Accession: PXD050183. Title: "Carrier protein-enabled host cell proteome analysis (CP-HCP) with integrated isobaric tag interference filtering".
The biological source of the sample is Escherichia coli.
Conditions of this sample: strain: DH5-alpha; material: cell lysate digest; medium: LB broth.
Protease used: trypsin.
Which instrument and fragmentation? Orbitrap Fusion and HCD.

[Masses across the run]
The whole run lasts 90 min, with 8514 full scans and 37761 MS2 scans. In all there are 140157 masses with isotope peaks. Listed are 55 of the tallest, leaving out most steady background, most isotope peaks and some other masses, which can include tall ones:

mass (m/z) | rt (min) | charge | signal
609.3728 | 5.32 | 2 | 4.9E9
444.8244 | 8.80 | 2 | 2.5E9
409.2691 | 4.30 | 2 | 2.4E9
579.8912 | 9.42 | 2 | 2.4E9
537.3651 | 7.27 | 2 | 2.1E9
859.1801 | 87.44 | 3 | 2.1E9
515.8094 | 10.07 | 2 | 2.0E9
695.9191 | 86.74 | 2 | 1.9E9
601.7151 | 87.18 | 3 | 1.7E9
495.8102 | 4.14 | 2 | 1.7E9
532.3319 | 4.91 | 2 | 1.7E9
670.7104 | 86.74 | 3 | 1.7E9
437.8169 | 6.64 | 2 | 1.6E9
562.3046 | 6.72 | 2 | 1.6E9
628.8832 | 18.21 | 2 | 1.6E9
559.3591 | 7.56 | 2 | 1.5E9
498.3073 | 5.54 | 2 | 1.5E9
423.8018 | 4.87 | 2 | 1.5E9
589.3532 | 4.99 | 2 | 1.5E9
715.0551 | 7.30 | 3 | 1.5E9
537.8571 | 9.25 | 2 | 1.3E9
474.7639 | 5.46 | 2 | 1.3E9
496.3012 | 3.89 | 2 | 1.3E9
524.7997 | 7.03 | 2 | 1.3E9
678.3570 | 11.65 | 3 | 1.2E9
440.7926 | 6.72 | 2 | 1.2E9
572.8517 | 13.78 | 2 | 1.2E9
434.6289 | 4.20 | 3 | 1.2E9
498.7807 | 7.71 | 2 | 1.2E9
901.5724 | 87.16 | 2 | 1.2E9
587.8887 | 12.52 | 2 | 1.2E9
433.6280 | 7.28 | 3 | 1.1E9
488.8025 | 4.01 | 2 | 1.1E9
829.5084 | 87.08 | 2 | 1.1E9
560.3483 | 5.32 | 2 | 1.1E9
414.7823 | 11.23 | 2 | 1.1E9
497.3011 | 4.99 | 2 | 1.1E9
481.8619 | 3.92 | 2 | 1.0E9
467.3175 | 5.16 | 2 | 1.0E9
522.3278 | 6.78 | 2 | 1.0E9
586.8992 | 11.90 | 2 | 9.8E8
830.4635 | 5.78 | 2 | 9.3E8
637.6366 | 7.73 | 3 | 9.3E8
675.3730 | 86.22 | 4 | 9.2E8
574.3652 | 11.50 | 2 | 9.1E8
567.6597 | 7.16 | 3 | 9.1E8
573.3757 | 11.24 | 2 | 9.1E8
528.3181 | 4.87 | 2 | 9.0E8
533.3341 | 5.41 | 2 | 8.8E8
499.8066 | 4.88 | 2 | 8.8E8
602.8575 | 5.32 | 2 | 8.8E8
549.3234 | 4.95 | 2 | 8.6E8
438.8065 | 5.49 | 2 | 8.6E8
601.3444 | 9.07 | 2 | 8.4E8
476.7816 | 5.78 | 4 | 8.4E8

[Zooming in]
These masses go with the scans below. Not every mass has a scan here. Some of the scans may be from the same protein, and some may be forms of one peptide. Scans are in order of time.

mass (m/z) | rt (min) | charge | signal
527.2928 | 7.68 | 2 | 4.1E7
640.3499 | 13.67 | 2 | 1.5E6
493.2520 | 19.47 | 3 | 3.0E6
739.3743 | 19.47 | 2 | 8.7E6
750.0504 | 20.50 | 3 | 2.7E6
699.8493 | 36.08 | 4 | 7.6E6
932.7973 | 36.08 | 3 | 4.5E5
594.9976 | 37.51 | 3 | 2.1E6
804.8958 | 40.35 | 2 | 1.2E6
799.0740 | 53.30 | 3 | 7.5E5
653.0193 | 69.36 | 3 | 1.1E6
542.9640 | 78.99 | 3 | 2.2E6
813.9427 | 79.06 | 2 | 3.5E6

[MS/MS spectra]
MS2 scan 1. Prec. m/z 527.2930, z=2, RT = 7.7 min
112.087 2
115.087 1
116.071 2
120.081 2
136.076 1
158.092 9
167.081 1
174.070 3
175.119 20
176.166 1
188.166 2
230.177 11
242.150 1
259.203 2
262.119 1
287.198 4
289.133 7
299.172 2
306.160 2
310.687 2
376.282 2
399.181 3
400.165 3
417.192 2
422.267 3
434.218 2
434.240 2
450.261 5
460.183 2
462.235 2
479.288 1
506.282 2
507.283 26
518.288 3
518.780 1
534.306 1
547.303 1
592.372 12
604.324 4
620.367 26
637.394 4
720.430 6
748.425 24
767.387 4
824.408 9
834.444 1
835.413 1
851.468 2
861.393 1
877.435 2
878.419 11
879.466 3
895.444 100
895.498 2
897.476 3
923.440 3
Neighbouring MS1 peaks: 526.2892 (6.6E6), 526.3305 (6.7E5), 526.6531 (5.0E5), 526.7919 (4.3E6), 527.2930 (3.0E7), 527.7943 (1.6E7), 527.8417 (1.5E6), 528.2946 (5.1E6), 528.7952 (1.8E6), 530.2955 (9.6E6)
Identified fragments:
112.09	R-NH3 immonium
136.08	Y immonium
158.09	y1-NH3
175.12	y1
242.15	internal-LQ
289.13	y2-NH3
299.17	internal-GLQ
306.16	y2
417.19	y3-NH3
434.22	y3
462.24	internal-YGLQ
518.29	p-H2O++
518.78	p-NH3++
547.30	y4
604.32	y5
620.37	b4
748.43	b5
767.39	y6
851.47	a6
879.47	b6
Ranking:
1) (+229.16)-GYGLQMR [99%]

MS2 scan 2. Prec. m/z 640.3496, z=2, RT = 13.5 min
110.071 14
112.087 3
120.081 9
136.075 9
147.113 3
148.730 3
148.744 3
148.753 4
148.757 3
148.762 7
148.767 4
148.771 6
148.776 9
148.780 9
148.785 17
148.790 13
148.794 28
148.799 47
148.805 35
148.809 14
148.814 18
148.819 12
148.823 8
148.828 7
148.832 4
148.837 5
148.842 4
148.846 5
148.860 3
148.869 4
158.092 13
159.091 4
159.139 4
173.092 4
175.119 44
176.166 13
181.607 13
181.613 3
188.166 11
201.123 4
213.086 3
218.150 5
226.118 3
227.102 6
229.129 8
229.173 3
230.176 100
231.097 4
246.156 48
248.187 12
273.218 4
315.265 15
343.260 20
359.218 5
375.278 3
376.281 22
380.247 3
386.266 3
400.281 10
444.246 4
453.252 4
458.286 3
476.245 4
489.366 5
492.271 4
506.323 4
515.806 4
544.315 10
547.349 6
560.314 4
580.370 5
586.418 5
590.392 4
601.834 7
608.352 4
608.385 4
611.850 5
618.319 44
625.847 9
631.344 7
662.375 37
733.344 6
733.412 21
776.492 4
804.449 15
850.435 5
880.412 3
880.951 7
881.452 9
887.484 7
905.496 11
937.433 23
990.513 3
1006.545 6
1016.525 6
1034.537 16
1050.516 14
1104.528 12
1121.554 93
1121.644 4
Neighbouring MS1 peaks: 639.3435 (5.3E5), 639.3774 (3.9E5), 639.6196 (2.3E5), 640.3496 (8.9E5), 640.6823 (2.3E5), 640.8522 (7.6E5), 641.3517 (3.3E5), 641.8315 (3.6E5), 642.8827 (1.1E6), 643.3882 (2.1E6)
Identified fragments:
112.09	R-NH3 immonium
120.08	F immonium
158.09	y1-NH3
175.12	y1
229.13	y2-NH3
246.16	y2
315.27	a1
343.26	b1
400.28	b2
476.25	y4
547.35	b3
618.32	y6
631.34	p-H2O++
662.38	b4
733.34	y7
733.41	b5
804.45	b6
880.41	y8
887.48	b7-H2O
905.50	b7
937.43	y9
1006.55	a8
1016.53	b8-H2O
1034.54	b8
Ranking:
1) (+229.16)-LGFDAATEAR [99%]

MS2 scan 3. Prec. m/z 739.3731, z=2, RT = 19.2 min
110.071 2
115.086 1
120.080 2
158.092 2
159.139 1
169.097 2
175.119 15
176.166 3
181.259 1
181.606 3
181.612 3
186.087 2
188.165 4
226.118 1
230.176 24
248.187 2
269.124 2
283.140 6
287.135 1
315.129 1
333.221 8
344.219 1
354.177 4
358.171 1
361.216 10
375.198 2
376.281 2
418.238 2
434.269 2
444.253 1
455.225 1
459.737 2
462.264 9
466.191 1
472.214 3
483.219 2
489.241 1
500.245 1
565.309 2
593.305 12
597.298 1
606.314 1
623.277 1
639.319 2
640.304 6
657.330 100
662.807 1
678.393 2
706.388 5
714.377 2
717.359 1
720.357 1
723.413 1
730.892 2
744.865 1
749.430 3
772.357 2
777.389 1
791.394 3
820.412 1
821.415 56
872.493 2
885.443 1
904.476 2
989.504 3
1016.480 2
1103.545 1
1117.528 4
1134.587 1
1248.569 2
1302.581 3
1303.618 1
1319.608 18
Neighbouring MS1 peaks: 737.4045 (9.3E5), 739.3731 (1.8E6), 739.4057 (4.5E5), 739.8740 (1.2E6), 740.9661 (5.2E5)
Identified fragments:
158.09	y1-NH3
169.10	internal-PA
175.12	y1
186.09	internal-AN
283.14	internal-PAN
287.14	y2-NH3
315.13	internal-NAE
333.22	a1
354.18	internal-PANA
358.17	y3-NH3
361.22	b1
375.20	y3
434.27	a2
444.25	b2-H2O
462.26	b2
472.21	y4-NH3
483.22	internal-PANAE
489.24	y4
565.31	a3
593.31	b3
639.32	y6-H2O
640.30	y6-NH3
657.33	y6
678.39	a4
706.39	b4
772.36	y7
821.42	b5
885.44	y8
989.50	b7
1016.48	y9
1103.55	b8
1117.53	y10
1303.62	b10
Ranking:
1) (+229.16)-MTMLDPANAER [99%]

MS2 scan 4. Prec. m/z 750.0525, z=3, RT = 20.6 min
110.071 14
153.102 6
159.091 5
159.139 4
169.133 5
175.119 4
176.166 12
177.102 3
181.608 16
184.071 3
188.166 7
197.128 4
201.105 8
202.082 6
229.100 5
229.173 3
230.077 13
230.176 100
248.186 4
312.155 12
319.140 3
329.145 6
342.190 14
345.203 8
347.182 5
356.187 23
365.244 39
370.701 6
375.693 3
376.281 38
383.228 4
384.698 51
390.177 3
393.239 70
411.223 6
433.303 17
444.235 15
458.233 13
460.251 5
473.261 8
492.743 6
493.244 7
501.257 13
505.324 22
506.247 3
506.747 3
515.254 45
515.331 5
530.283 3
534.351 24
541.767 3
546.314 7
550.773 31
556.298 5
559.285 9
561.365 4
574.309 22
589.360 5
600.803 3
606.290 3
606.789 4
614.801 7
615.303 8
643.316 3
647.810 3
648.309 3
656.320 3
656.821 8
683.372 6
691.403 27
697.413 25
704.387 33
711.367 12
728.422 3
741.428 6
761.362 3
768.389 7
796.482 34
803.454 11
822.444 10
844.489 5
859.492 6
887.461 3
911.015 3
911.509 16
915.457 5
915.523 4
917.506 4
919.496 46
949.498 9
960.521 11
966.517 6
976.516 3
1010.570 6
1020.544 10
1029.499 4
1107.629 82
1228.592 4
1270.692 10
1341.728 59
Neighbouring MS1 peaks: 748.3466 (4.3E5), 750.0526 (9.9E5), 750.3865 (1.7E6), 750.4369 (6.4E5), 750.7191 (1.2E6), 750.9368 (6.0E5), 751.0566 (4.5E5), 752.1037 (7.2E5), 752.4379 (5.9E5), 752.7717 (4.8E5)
Identified fragments:
110.07	H immonium
159.09	W immonium
319.14	internal-GFN
345.20	b1
347.18	b5-H2O++
356.19	b5++
375.69	b6-H2O++
376.28	y1
384.70	b6++
390.18	internal-GFNA
458.23	b7++
460.25	y5++
473.26	b3
505.32	y2
506.25	b8-H2O++
506.75	b8-NH3++
515.25	b8++
541.77	b9-H2O++
546.31	a4
550.77	b9++
556.30	b4-H2O
574.31	b4
606.29	b10-NH3++
606.79	b10-NH3++ isotope
614.80	b10++
615.30	b10++ isotope
656.32	b11-H2O++
656.82	b11-NH3++
683.37	a5
691.40	y3
711.37	b5
768.39	b6
822.44	y4
887.46	a7
915.46	b7
919.50	y5
1020.54	y6
1029.50	b8
1228.59	b10
Ranking:
1) (+229.16)-DAGTHGFNAQTPMWEK(+229.16) [99%]

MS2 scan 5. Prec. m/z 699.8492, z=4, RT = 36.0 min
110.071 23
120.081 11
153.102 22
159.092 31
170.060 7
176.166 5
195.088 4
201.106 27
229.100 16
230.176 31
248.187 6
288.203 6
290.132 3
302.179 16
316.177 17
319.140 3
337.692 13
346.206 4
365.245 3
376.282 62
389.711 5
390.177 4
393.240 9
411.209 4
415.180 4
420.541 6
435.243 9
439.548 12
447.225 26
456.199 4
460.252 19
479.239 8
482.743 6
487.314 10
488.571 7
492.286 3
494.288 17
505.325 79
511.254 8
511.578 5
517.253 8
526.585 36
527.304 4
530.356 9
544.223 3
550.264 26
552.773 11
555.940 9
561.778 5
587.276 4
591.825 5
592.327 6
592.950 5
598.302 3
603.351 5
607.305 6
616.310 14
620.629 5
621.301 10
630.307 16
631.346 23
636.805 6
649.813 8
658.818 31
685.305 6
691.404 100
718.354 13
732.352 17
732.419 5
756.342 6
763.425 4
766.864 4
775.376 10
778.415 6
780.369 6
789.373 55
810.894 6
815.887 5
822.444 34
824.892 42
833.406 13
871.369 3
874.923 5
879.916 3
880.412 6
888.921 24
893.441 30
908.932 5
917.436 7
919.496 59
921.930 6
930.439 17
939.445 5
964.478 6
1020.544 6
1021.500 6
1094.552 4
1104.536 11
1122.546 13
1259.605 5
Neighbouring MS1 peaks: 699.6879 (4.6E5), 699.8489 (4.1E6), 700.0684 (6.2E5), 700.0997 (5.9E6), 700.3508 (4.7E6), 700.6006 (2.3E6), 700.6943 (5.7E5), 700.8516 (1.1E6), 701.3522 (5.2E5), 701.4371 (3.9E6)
Relative to scan 4, this peptide measures about 548.23 Da heavier. Shared peaks include that scan's y1, y2, y3, y4, y5, y5++ and y6. Shifted by that mass, divided by the ion's charge: that scan's b1 to 893.44 (b5 here), b3 to 1021.50 (b7 here), b4 to 1122.55 (b8 here), b5 to 1259.61 (b9 here), b5++ to 630.31 (b9++ here).
Identified fragments:
110.07	H immonium
120.08	F immonium
159.09	W immonium
195.09	internal-HG
201.11	internal-PM-CO
229.10	internal-PM
316.18	b3++
319.14	internal-GFN
337.69	y3-NH3++
346.21	y3++
365.25	a1
376.28	y1
389.71	b4++
390.18	internal-GFNA
393.24	b1
415.18	internal-PMW
420.54	b9+++
439.55	b10+++
447.23	b5++
456.20	internal-HGFN
460.25	y5++
482.74	b6++
487.31	y2-H2O
488.57	b11+++
494.29	b2
505.33	y2
511.25	b7++
526.59	b12+++
544.22	internal-PMWE
550.26	b13+++
552.77	b8-H2O++
561.78	b8++
592.95	b14+++
603.35	a3
621.30	b9-H2O++
630.31	b9++
631.35	b3
649.81	b10-H2O++
658.82	b10++
691.40	y3
732.35	b11++
778.42	b4
780.37	b12-H2O++
789.37	b12++
815.89	b13-H2O++
822.44	y4
824.89	b13++
879.92	b14-H2O++
880.41	b14-NH3++
888.92	b14++
893.44	b5
919.50	y5
930.44	b15-H2O++
939.45	b15++
964.48	b6
1020.54	y6
1021.50	b7
1094.55	a8
1104.54	b8-H2O
1122.55	b8
1259.61	b9
Ranking:
1) (+229.16)-YTHFDAGTHGFNAQTPMWEK(+229.16) [99%]

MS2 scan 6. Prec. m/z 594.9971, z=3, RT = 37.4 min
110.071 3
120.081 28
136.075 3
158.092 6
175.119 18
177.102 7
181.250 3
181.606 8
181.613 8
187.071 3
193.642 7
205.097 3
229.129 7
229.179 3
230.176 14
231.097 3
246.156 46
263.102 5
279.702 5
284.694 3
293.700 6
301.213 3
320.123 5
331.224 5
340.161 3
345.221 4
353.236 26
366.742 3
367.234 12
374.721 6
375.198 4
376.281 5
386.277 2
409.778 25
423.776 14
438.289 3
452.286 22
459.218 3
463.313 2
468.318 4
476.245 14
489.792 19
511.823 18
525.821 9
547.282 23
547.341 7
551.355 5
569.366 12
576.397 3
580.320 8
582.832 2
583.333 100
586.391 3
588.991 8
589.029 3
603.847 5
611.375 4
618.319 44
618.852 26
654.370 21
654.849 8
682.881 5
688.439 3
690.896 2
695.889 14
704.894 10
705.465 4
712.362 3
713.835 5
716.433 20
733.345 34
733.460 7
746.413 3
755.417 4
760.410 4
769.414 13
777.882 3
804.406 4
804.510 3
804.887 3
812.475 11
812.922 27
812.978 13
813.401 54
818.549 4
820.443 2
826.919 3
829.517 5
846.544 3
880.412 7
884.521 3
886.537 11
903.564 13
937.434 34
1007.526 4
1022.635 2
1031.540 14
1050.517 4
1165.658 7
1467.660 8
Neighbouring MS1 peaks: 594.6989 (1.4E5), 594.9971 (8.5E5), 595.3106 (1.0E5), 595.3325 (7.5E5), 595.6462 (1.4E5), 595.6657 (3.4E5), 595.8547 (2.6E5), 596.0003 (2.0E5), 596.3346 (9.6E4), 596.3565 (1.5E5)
Compared with scan 2, this peptide measures about 503.28 Da heavier. Recurring here: that scan's y1, y2, y4, y6, y7, y8 and y9. Shifted by that mass: that scan's b1 to 846.54 (b5 here), b2 to 903.56 (b6 here), b4 to 1165.66 (b8 here).
Identified fragments:
120.08	F immonium
158.09	y1-NH3
175.12	y1
177.10	internal-GF-CO
187.07	internal-DA
193.64	b1++
205.10	internal-GF
229.13	y2-NH3
231.10	internal-TE
246.16	y2
263.10	internal-FD
284.69	b3-H2O++
293.70	b3++
320.12	internal-GFD
367.23	b4++
375.20	y3
386.28	b1
423.78	b5++
452.29	b6++
459.22	y4-NH3
468.32	b2-NH3
476.25	y4
525.82	b7++
547.28	y5
569.37	b3-NH3
583.33	b8++
586.39	b3
588.99	p-H2O+++
618.32	y6
618.85	b9++
654.37	b10++
695.89	b11-H2O++
704.89	b11++
705.47	a4
716.43	b4-NH3
733.35	y7
733.46	b4
760.41	b12-H2O++
769.41	b12++
818.55	a5
829.52	b5-NH3
846.54	b5
880.41	y8
886.54	b6-NH3
903.56	b6
937.43	y9
1050.52	y10
1165.66	b8
Ranking:
1) (+229.16)-RVTFLGFDAATEAR [99%]

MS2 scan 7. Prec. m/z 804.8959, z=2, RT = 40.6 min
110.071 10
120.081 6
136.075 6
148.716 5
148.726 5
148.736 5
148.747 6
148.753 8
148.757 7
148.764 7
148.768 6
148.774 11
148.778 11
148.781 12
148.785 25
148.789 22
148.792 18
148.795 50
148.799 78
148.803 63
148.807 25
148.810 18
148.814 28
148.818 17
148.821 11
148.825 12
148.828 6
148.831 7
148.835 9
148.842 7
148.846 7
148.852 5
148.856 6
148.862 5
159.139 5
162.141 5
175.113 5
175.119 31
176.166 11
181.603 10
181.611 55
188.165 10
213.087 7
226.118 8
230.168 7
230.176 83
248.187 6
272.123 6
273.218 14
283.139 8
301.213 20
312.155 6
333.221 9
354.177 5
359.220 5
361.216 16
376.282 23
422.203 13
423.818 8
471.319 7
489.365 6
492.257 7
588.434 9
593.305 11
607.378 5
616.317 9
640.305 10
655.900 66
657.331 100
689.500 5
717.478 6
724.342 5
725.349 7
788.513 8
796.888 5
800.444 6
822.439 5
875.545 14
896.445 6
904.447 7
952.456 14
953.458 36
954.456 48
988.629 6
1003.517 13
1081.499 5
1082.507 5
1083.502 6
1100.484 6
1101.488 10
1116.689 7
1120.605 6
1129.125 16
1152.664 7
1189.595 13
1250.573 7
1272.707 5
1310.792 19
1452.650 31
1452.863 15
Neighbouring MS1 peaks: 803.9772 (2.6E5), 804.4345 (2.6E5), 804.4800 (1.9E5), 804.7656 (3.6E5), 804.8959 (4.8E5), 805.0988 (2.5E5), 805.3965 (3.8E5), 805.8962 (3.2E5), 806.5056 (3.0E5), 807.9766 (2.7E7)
Relative to scan 3, this peptide measures about 131.05 Da heavier. Shared peaks include that scan's b1, y1 and y6. Moved by the same mass: that scan's b2 to 593.31 (b3 here), b3 to 724.34 (b4 here), b5 to 952.46 (b6 here).
Identified fragments:
175.12	y1
333.22	a1
361.22	b1
492.26	b2
593.31	b3
640.31	y6-NH3
657.33	y6
724.34	b4
952.46	b6
1100.48	y10-NH3
Ranking:
1) (+229.16)-MMTMLDPANAER [90%]

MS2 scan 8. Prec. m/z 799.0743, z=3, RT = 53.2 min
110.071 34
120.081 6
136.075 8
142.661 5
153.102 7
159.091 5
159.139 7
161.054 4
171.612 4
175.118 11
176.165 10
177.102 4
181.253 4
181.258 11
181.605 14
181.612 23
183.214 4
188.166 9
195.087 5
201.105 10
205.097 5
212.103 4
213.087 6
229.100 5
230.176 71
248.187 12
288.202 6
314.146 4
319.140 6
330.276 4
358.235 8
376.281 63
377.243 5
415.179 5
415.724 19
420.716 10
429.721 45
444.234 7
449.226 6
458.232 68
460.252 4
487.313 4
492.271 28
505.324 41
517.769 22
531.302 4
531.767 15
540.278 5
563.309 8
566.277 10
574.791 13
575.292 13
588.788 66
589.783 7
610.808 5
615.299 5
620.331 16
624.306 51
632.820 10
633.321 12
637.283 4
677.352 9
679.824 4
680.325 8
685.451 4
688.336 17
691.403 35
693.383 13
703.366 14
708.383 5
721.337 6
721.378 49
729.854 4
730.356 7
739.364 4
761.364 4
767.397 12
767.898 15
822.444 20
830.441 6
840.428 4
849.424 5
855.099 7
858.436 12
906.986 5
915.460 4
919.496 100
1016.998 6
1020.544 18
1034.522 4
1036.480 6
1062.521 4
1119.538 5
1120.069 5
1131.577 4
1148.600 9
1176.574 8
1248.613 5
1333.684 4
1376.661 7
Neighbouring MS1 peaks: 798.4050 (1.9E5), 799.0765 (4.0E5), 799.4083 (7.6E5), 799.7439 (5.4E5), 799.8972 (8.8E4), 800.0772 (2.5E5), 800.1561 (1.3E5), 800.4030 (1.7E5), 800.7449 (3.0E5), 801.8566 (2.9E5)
Compared with scan 4, this peptide measures about 147.07 Da heavier. Recurring here: that scan's y1, y2, y3, y4, y5, y5++ and y6. Shifted by that mass, divided by the ion's charge: scan 4's b1 to 492.27 (b2 here), b3 to 620.33 (b4 here), b4 to 721.38 (b5 here), b5 to 858.44 (b6 here), b5++ to 429.72 (b6++ here).
Identified fragments:
110.07	H immonium
120.08	F immonium
159.09	W immonium
177.10	internal-GF-CO
195.09	internal-HG
201.11	internal-PM-CO
205.10	internal-GF
229.10	internal-PM
314.15	internal-NAQ
319.14	internal-GFN
376.28	y1
377.24	b1
420.72	b6-H2O++
429.72	b6++
449.23	b7-H2O++
458.23	b7++
460.25	y5++
487.31	y2-H2O
492.27	b2
505.32	y2
531.77	b8++
563.31	b3
588.79	b9++
615.30	b10-H2O++
620.33	b4
624.31	b10++
679.82	b11-NH3++
688.34	b11++
691.40	y3
693.38	a5
703.37	b5-H2O
721.38	b5
729.85	b12-H2O++
730.36	b12-NH3++
822.44	y4
830.44	a6
840.43	b6-H2O
858.44	b6
915.46	b7
919.50	y5
1020.54	y6
1062.52	b8
1131.58	y7-NH3
1148.60	y7
1176.57	b9
1333.68	y9
Ranking:
1) (+229.16)-FDAGTHGFNAQTPMWEK(+229.16) [99%]

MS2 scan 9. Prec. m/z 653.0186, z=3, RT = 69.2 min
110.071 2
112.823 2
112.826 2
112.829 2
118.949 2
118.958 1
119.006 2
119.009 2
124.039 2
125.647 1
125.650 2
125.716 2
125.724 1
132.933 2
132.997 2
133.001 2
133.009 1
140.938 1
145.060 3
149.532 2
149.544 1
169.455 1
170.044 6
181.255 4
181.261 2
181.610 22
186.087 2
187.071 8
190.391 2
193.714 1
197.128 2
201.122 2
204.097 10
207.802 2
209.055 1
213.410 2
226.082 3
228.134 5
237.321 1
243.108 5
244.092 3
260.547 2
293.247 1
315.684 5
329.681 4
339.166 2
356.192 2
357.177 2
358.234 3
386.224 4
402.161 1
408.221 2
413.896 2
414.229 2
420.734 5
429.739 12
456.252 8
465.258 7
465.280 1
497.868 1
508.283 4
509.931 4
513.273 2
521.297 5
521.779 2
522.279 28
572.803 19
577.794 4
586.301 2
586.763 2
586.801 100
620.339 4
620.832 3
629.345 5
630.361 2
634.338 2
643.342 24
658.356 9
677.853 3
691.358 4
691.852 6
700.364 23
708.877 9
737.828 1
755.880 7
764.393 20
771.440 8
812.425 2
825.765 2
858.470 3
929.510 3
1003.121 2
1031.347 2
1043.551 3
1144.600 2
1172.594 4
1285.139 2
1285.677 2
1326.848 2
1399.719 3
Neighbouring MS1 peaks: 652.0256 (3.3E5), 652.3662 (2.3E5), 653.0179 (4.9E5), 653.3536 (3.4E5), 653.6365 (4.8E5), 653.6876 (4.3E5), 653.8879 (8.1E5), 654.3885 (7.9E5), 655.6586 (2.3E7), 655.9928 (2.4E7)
Identified fragments:
110.07	H immonium
186.09	y2-H2O
187.07	y2-NH3
201.12	internal-LS
204.10	y2
226.08	internal-NE-H2O
228.13	internal-IN
243.11	internal-NQ
244.09	internal-NE
329.68	b3++
339.17	internal-NEI-H2O
356.19	internal-INQ
357.18	internal-NEI
358.23	b1
386.22	b4++
402.16	internal-SANE
420.73	b5-H2O++
429.74	b5++
456.25	b6-H2O++
465.26	b6++
513.27	b7-H2O++
521.30	b2
522.28	b7++
577.79	b8-H2O++
586.80	b8++
630.36	a3
634.34	b9-H2O++
643.34	b9++
658.36	b3
691.36	b10-H2O++
691.85	b10-NH3++
700.36	b10++
755.88	b11-NH3++
764.39	b11++
771.44	b4
812.43	b12-NH3++
858.47	b5
929.51	b6
1043.55	b7
1144.60	a8
1172.59	b8
1285.68	b9
1399.72	b10
Ranking:
1) (+229.16)-QYHLSANEINQIINA [99%]

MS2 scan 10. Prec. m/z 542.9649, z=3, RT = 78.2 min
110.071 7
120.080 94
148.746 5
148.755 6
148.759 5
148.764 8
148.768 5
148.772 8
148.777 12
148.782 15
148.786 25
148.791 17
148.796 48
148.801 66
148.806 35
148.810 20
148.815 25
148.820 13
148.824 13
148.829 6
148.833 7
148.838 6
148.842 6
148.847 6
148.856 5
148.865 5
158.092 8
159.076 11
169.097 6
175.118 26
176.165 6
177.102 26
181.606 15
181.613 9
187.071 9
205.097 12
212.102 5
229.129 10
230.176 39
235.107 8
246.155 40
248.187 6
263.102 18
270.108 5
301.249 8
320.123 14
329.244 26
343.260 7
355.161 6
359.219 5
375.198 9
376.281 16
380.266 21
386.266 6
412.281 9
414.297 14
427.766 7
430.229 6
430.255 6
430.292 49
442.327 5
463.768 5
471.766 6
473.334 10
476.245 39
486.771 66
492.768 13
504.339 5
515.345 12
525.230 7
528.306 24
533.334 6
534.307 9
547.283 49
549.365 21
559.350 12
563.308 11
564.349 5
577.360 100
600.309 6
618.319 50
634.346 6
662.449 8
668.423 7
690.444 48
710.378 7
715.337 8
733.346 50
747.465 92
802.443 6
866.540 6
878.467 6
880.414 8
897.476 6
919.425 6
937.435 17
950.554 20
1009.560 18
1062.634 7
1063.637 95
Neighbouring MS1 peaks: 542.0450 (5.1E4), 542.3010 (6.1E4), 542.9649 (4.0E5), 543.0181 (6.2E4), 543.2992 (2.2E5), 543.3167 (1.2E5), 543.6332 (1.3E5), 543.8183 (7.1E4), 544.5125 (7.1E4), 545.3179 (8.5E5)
Relative to scan 6, the neutral mass is about 156.10 Da lighter. Recurring here: scan 6's y2, y3, y4, y5, y6, y7, y8 and y9. Shifted by that mass: that scan's b5 to 690.44 (b4 here), b6 to 747.47 (b5 here), b8 to 1009.56 (b7 here).
Identified fragments:
120.08	F immonium
158.09	y1-NH3
159.08	internal-DA-CO
175.12	y1
177.10	internal-GF-CO
187.07	internal-DA
205.10	internal-GF
229.13	y2-NH3
235.11	internal-FD-CO
246.16	y2
263.10	internal-FD
320.12	internal-GFD
375.20	y3
476.25	y4
547.28	y5
600.31	y6-H2O
618.32	y6
690.44	b4
715.34	y7-H2O
733.35	y7
747.47	b5
880.41	y8
919.43	y9-H2O
937.44	y9
1009.56	b7
Ranking:
1) (+229.16)-VTFLGFDAATEAR [99%]

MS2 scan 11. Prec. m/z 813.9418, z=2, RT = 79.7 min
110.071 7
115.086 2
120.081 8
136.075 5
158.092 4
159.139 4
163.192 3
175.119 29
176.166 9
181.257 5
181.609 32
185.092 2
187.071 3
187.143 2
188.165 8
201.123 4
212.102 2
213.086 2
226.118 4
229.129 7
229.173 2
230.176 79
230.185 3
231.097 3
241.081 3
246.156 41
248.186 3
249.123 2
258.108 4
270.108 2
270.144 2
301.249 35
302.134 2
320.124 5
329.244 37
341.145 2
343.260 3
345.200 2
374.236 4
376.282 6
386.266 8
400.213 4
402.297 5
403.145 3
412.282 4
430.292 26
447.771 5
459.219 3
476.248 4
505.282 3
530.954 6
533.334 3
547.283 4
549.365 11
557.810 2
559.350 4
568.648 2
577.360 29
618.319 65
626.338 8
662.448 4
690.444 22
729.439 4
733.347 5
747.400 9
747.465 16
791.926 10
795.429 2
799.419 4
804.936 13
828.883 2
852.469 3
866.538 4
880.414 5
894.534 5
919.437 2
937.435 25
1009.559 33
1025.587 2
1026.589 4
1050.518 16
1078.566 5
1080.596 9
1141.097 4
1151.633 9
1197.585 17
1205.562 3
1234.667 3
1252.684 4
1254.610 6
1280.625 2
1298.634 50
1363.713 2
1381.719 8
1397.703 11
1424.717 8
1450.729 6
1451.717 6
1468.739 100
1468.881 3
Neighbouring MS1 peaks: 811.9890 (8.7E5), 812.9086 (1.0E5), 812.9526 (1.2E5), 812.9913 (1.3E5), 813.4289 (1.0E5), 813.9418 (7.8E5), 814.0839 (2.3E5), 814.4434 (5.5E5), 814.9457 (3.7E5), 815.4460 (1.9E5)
Same neutral mass as scan 10, in a different charge state, but 2 min later. Shared peaks include that scan's y1, y2, y4, y5, y6, y7, y8 and y9.
Identified fragments:
120.08	F immonium
158.09	y1-NH3
175.12	y1
187.07	internal-DA
213.09	internal-TE-H2O
229.13	y2-NH3
231.10	internal-TE
246.16	y2
249.12	internal-TF
258.11	internal-DAA
301.25	a1
302.13	internal-ATE
320.12	internal-GFD
329.24	b1
402.30	a2
412.28	b2-H2O
430.29	b2
459.22	y4-NH3
476.25	y4
547.28	y5
549.37	a3
559.35	b3-H2O
577.36	b3
618.32	y6
662.45	a4
690.44	b4
729.44	b5-H2O
733.35	y7
747.47	b5
804.94	p-H2O++
866.54	a6
880.41	y8
894.53	b6
919.44	y9-H2O
937.44	y9
1009.56	b7
1050.52	y10
1080.60	b8
1151.63	b9
1197.59	y11
1234.67	b10-H2O
1252.68	b10
1280.63	y12-H2O
1298.63	y12
1363.71	b11-H2O
1381.72	b11
Ranking:
1) (+229.16)-VTFLGFDAATEAR [99%]

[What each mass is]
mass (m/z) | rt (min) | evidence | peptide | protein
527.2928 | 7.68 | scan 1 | (+229.16)-GYGLQMR | yfbU
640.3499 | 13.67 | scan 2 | (+229.16)-LGFDAATEAR | yfbU
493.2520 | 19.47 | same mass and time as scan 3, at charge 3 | (+229.16)-MTMLDPANAER | yfbU
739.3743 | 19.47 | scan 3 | (+229.16)-MTMLDPANAER | yfbU
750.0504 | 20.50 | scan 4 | (+229.16)-DAGTHGFNAQTPMWEK(+229.16) | yfbU
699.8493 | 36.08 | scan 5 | (+229.16)-YTHFDAGTHGFNAQTPMWEK(+229.16) | yfbU
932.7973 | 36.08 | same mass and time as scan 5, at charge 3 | (+229.16)-YTHFDAGTHGFNAQTPMWEK(+229.16) | yfbU
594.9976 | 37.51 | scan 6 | (+229.16)-RVTFLGFDAATEAR | yfbU
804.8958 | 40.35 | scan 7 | (+229.16)-MMTMLDPANAER | yfbU
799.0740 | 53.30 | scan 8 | (+229.16)-FDAGTHGFNAQTPMWEK(+229.16) | yfbU
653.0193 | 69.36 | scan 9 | (+229.16)-QYHLSANEINQIINA | yfbU
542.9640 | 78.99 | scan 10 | (+229.16)-VTFLGFDAATEAR | yfbU
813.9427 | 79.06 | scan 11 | (+229.16)-VTFLGFDAATEAR | yfbU

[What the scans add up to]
- Scans 1, 2, 3, 4, 5, 6, 7, 8, 9, 10 and 11: 10 peptides of UPF0304 protein YfbU (yfbU, Q8XCV1). These scans cover residues 17-28, 39-45, 89-102, 117-136 and 150-164 of its 164 residues.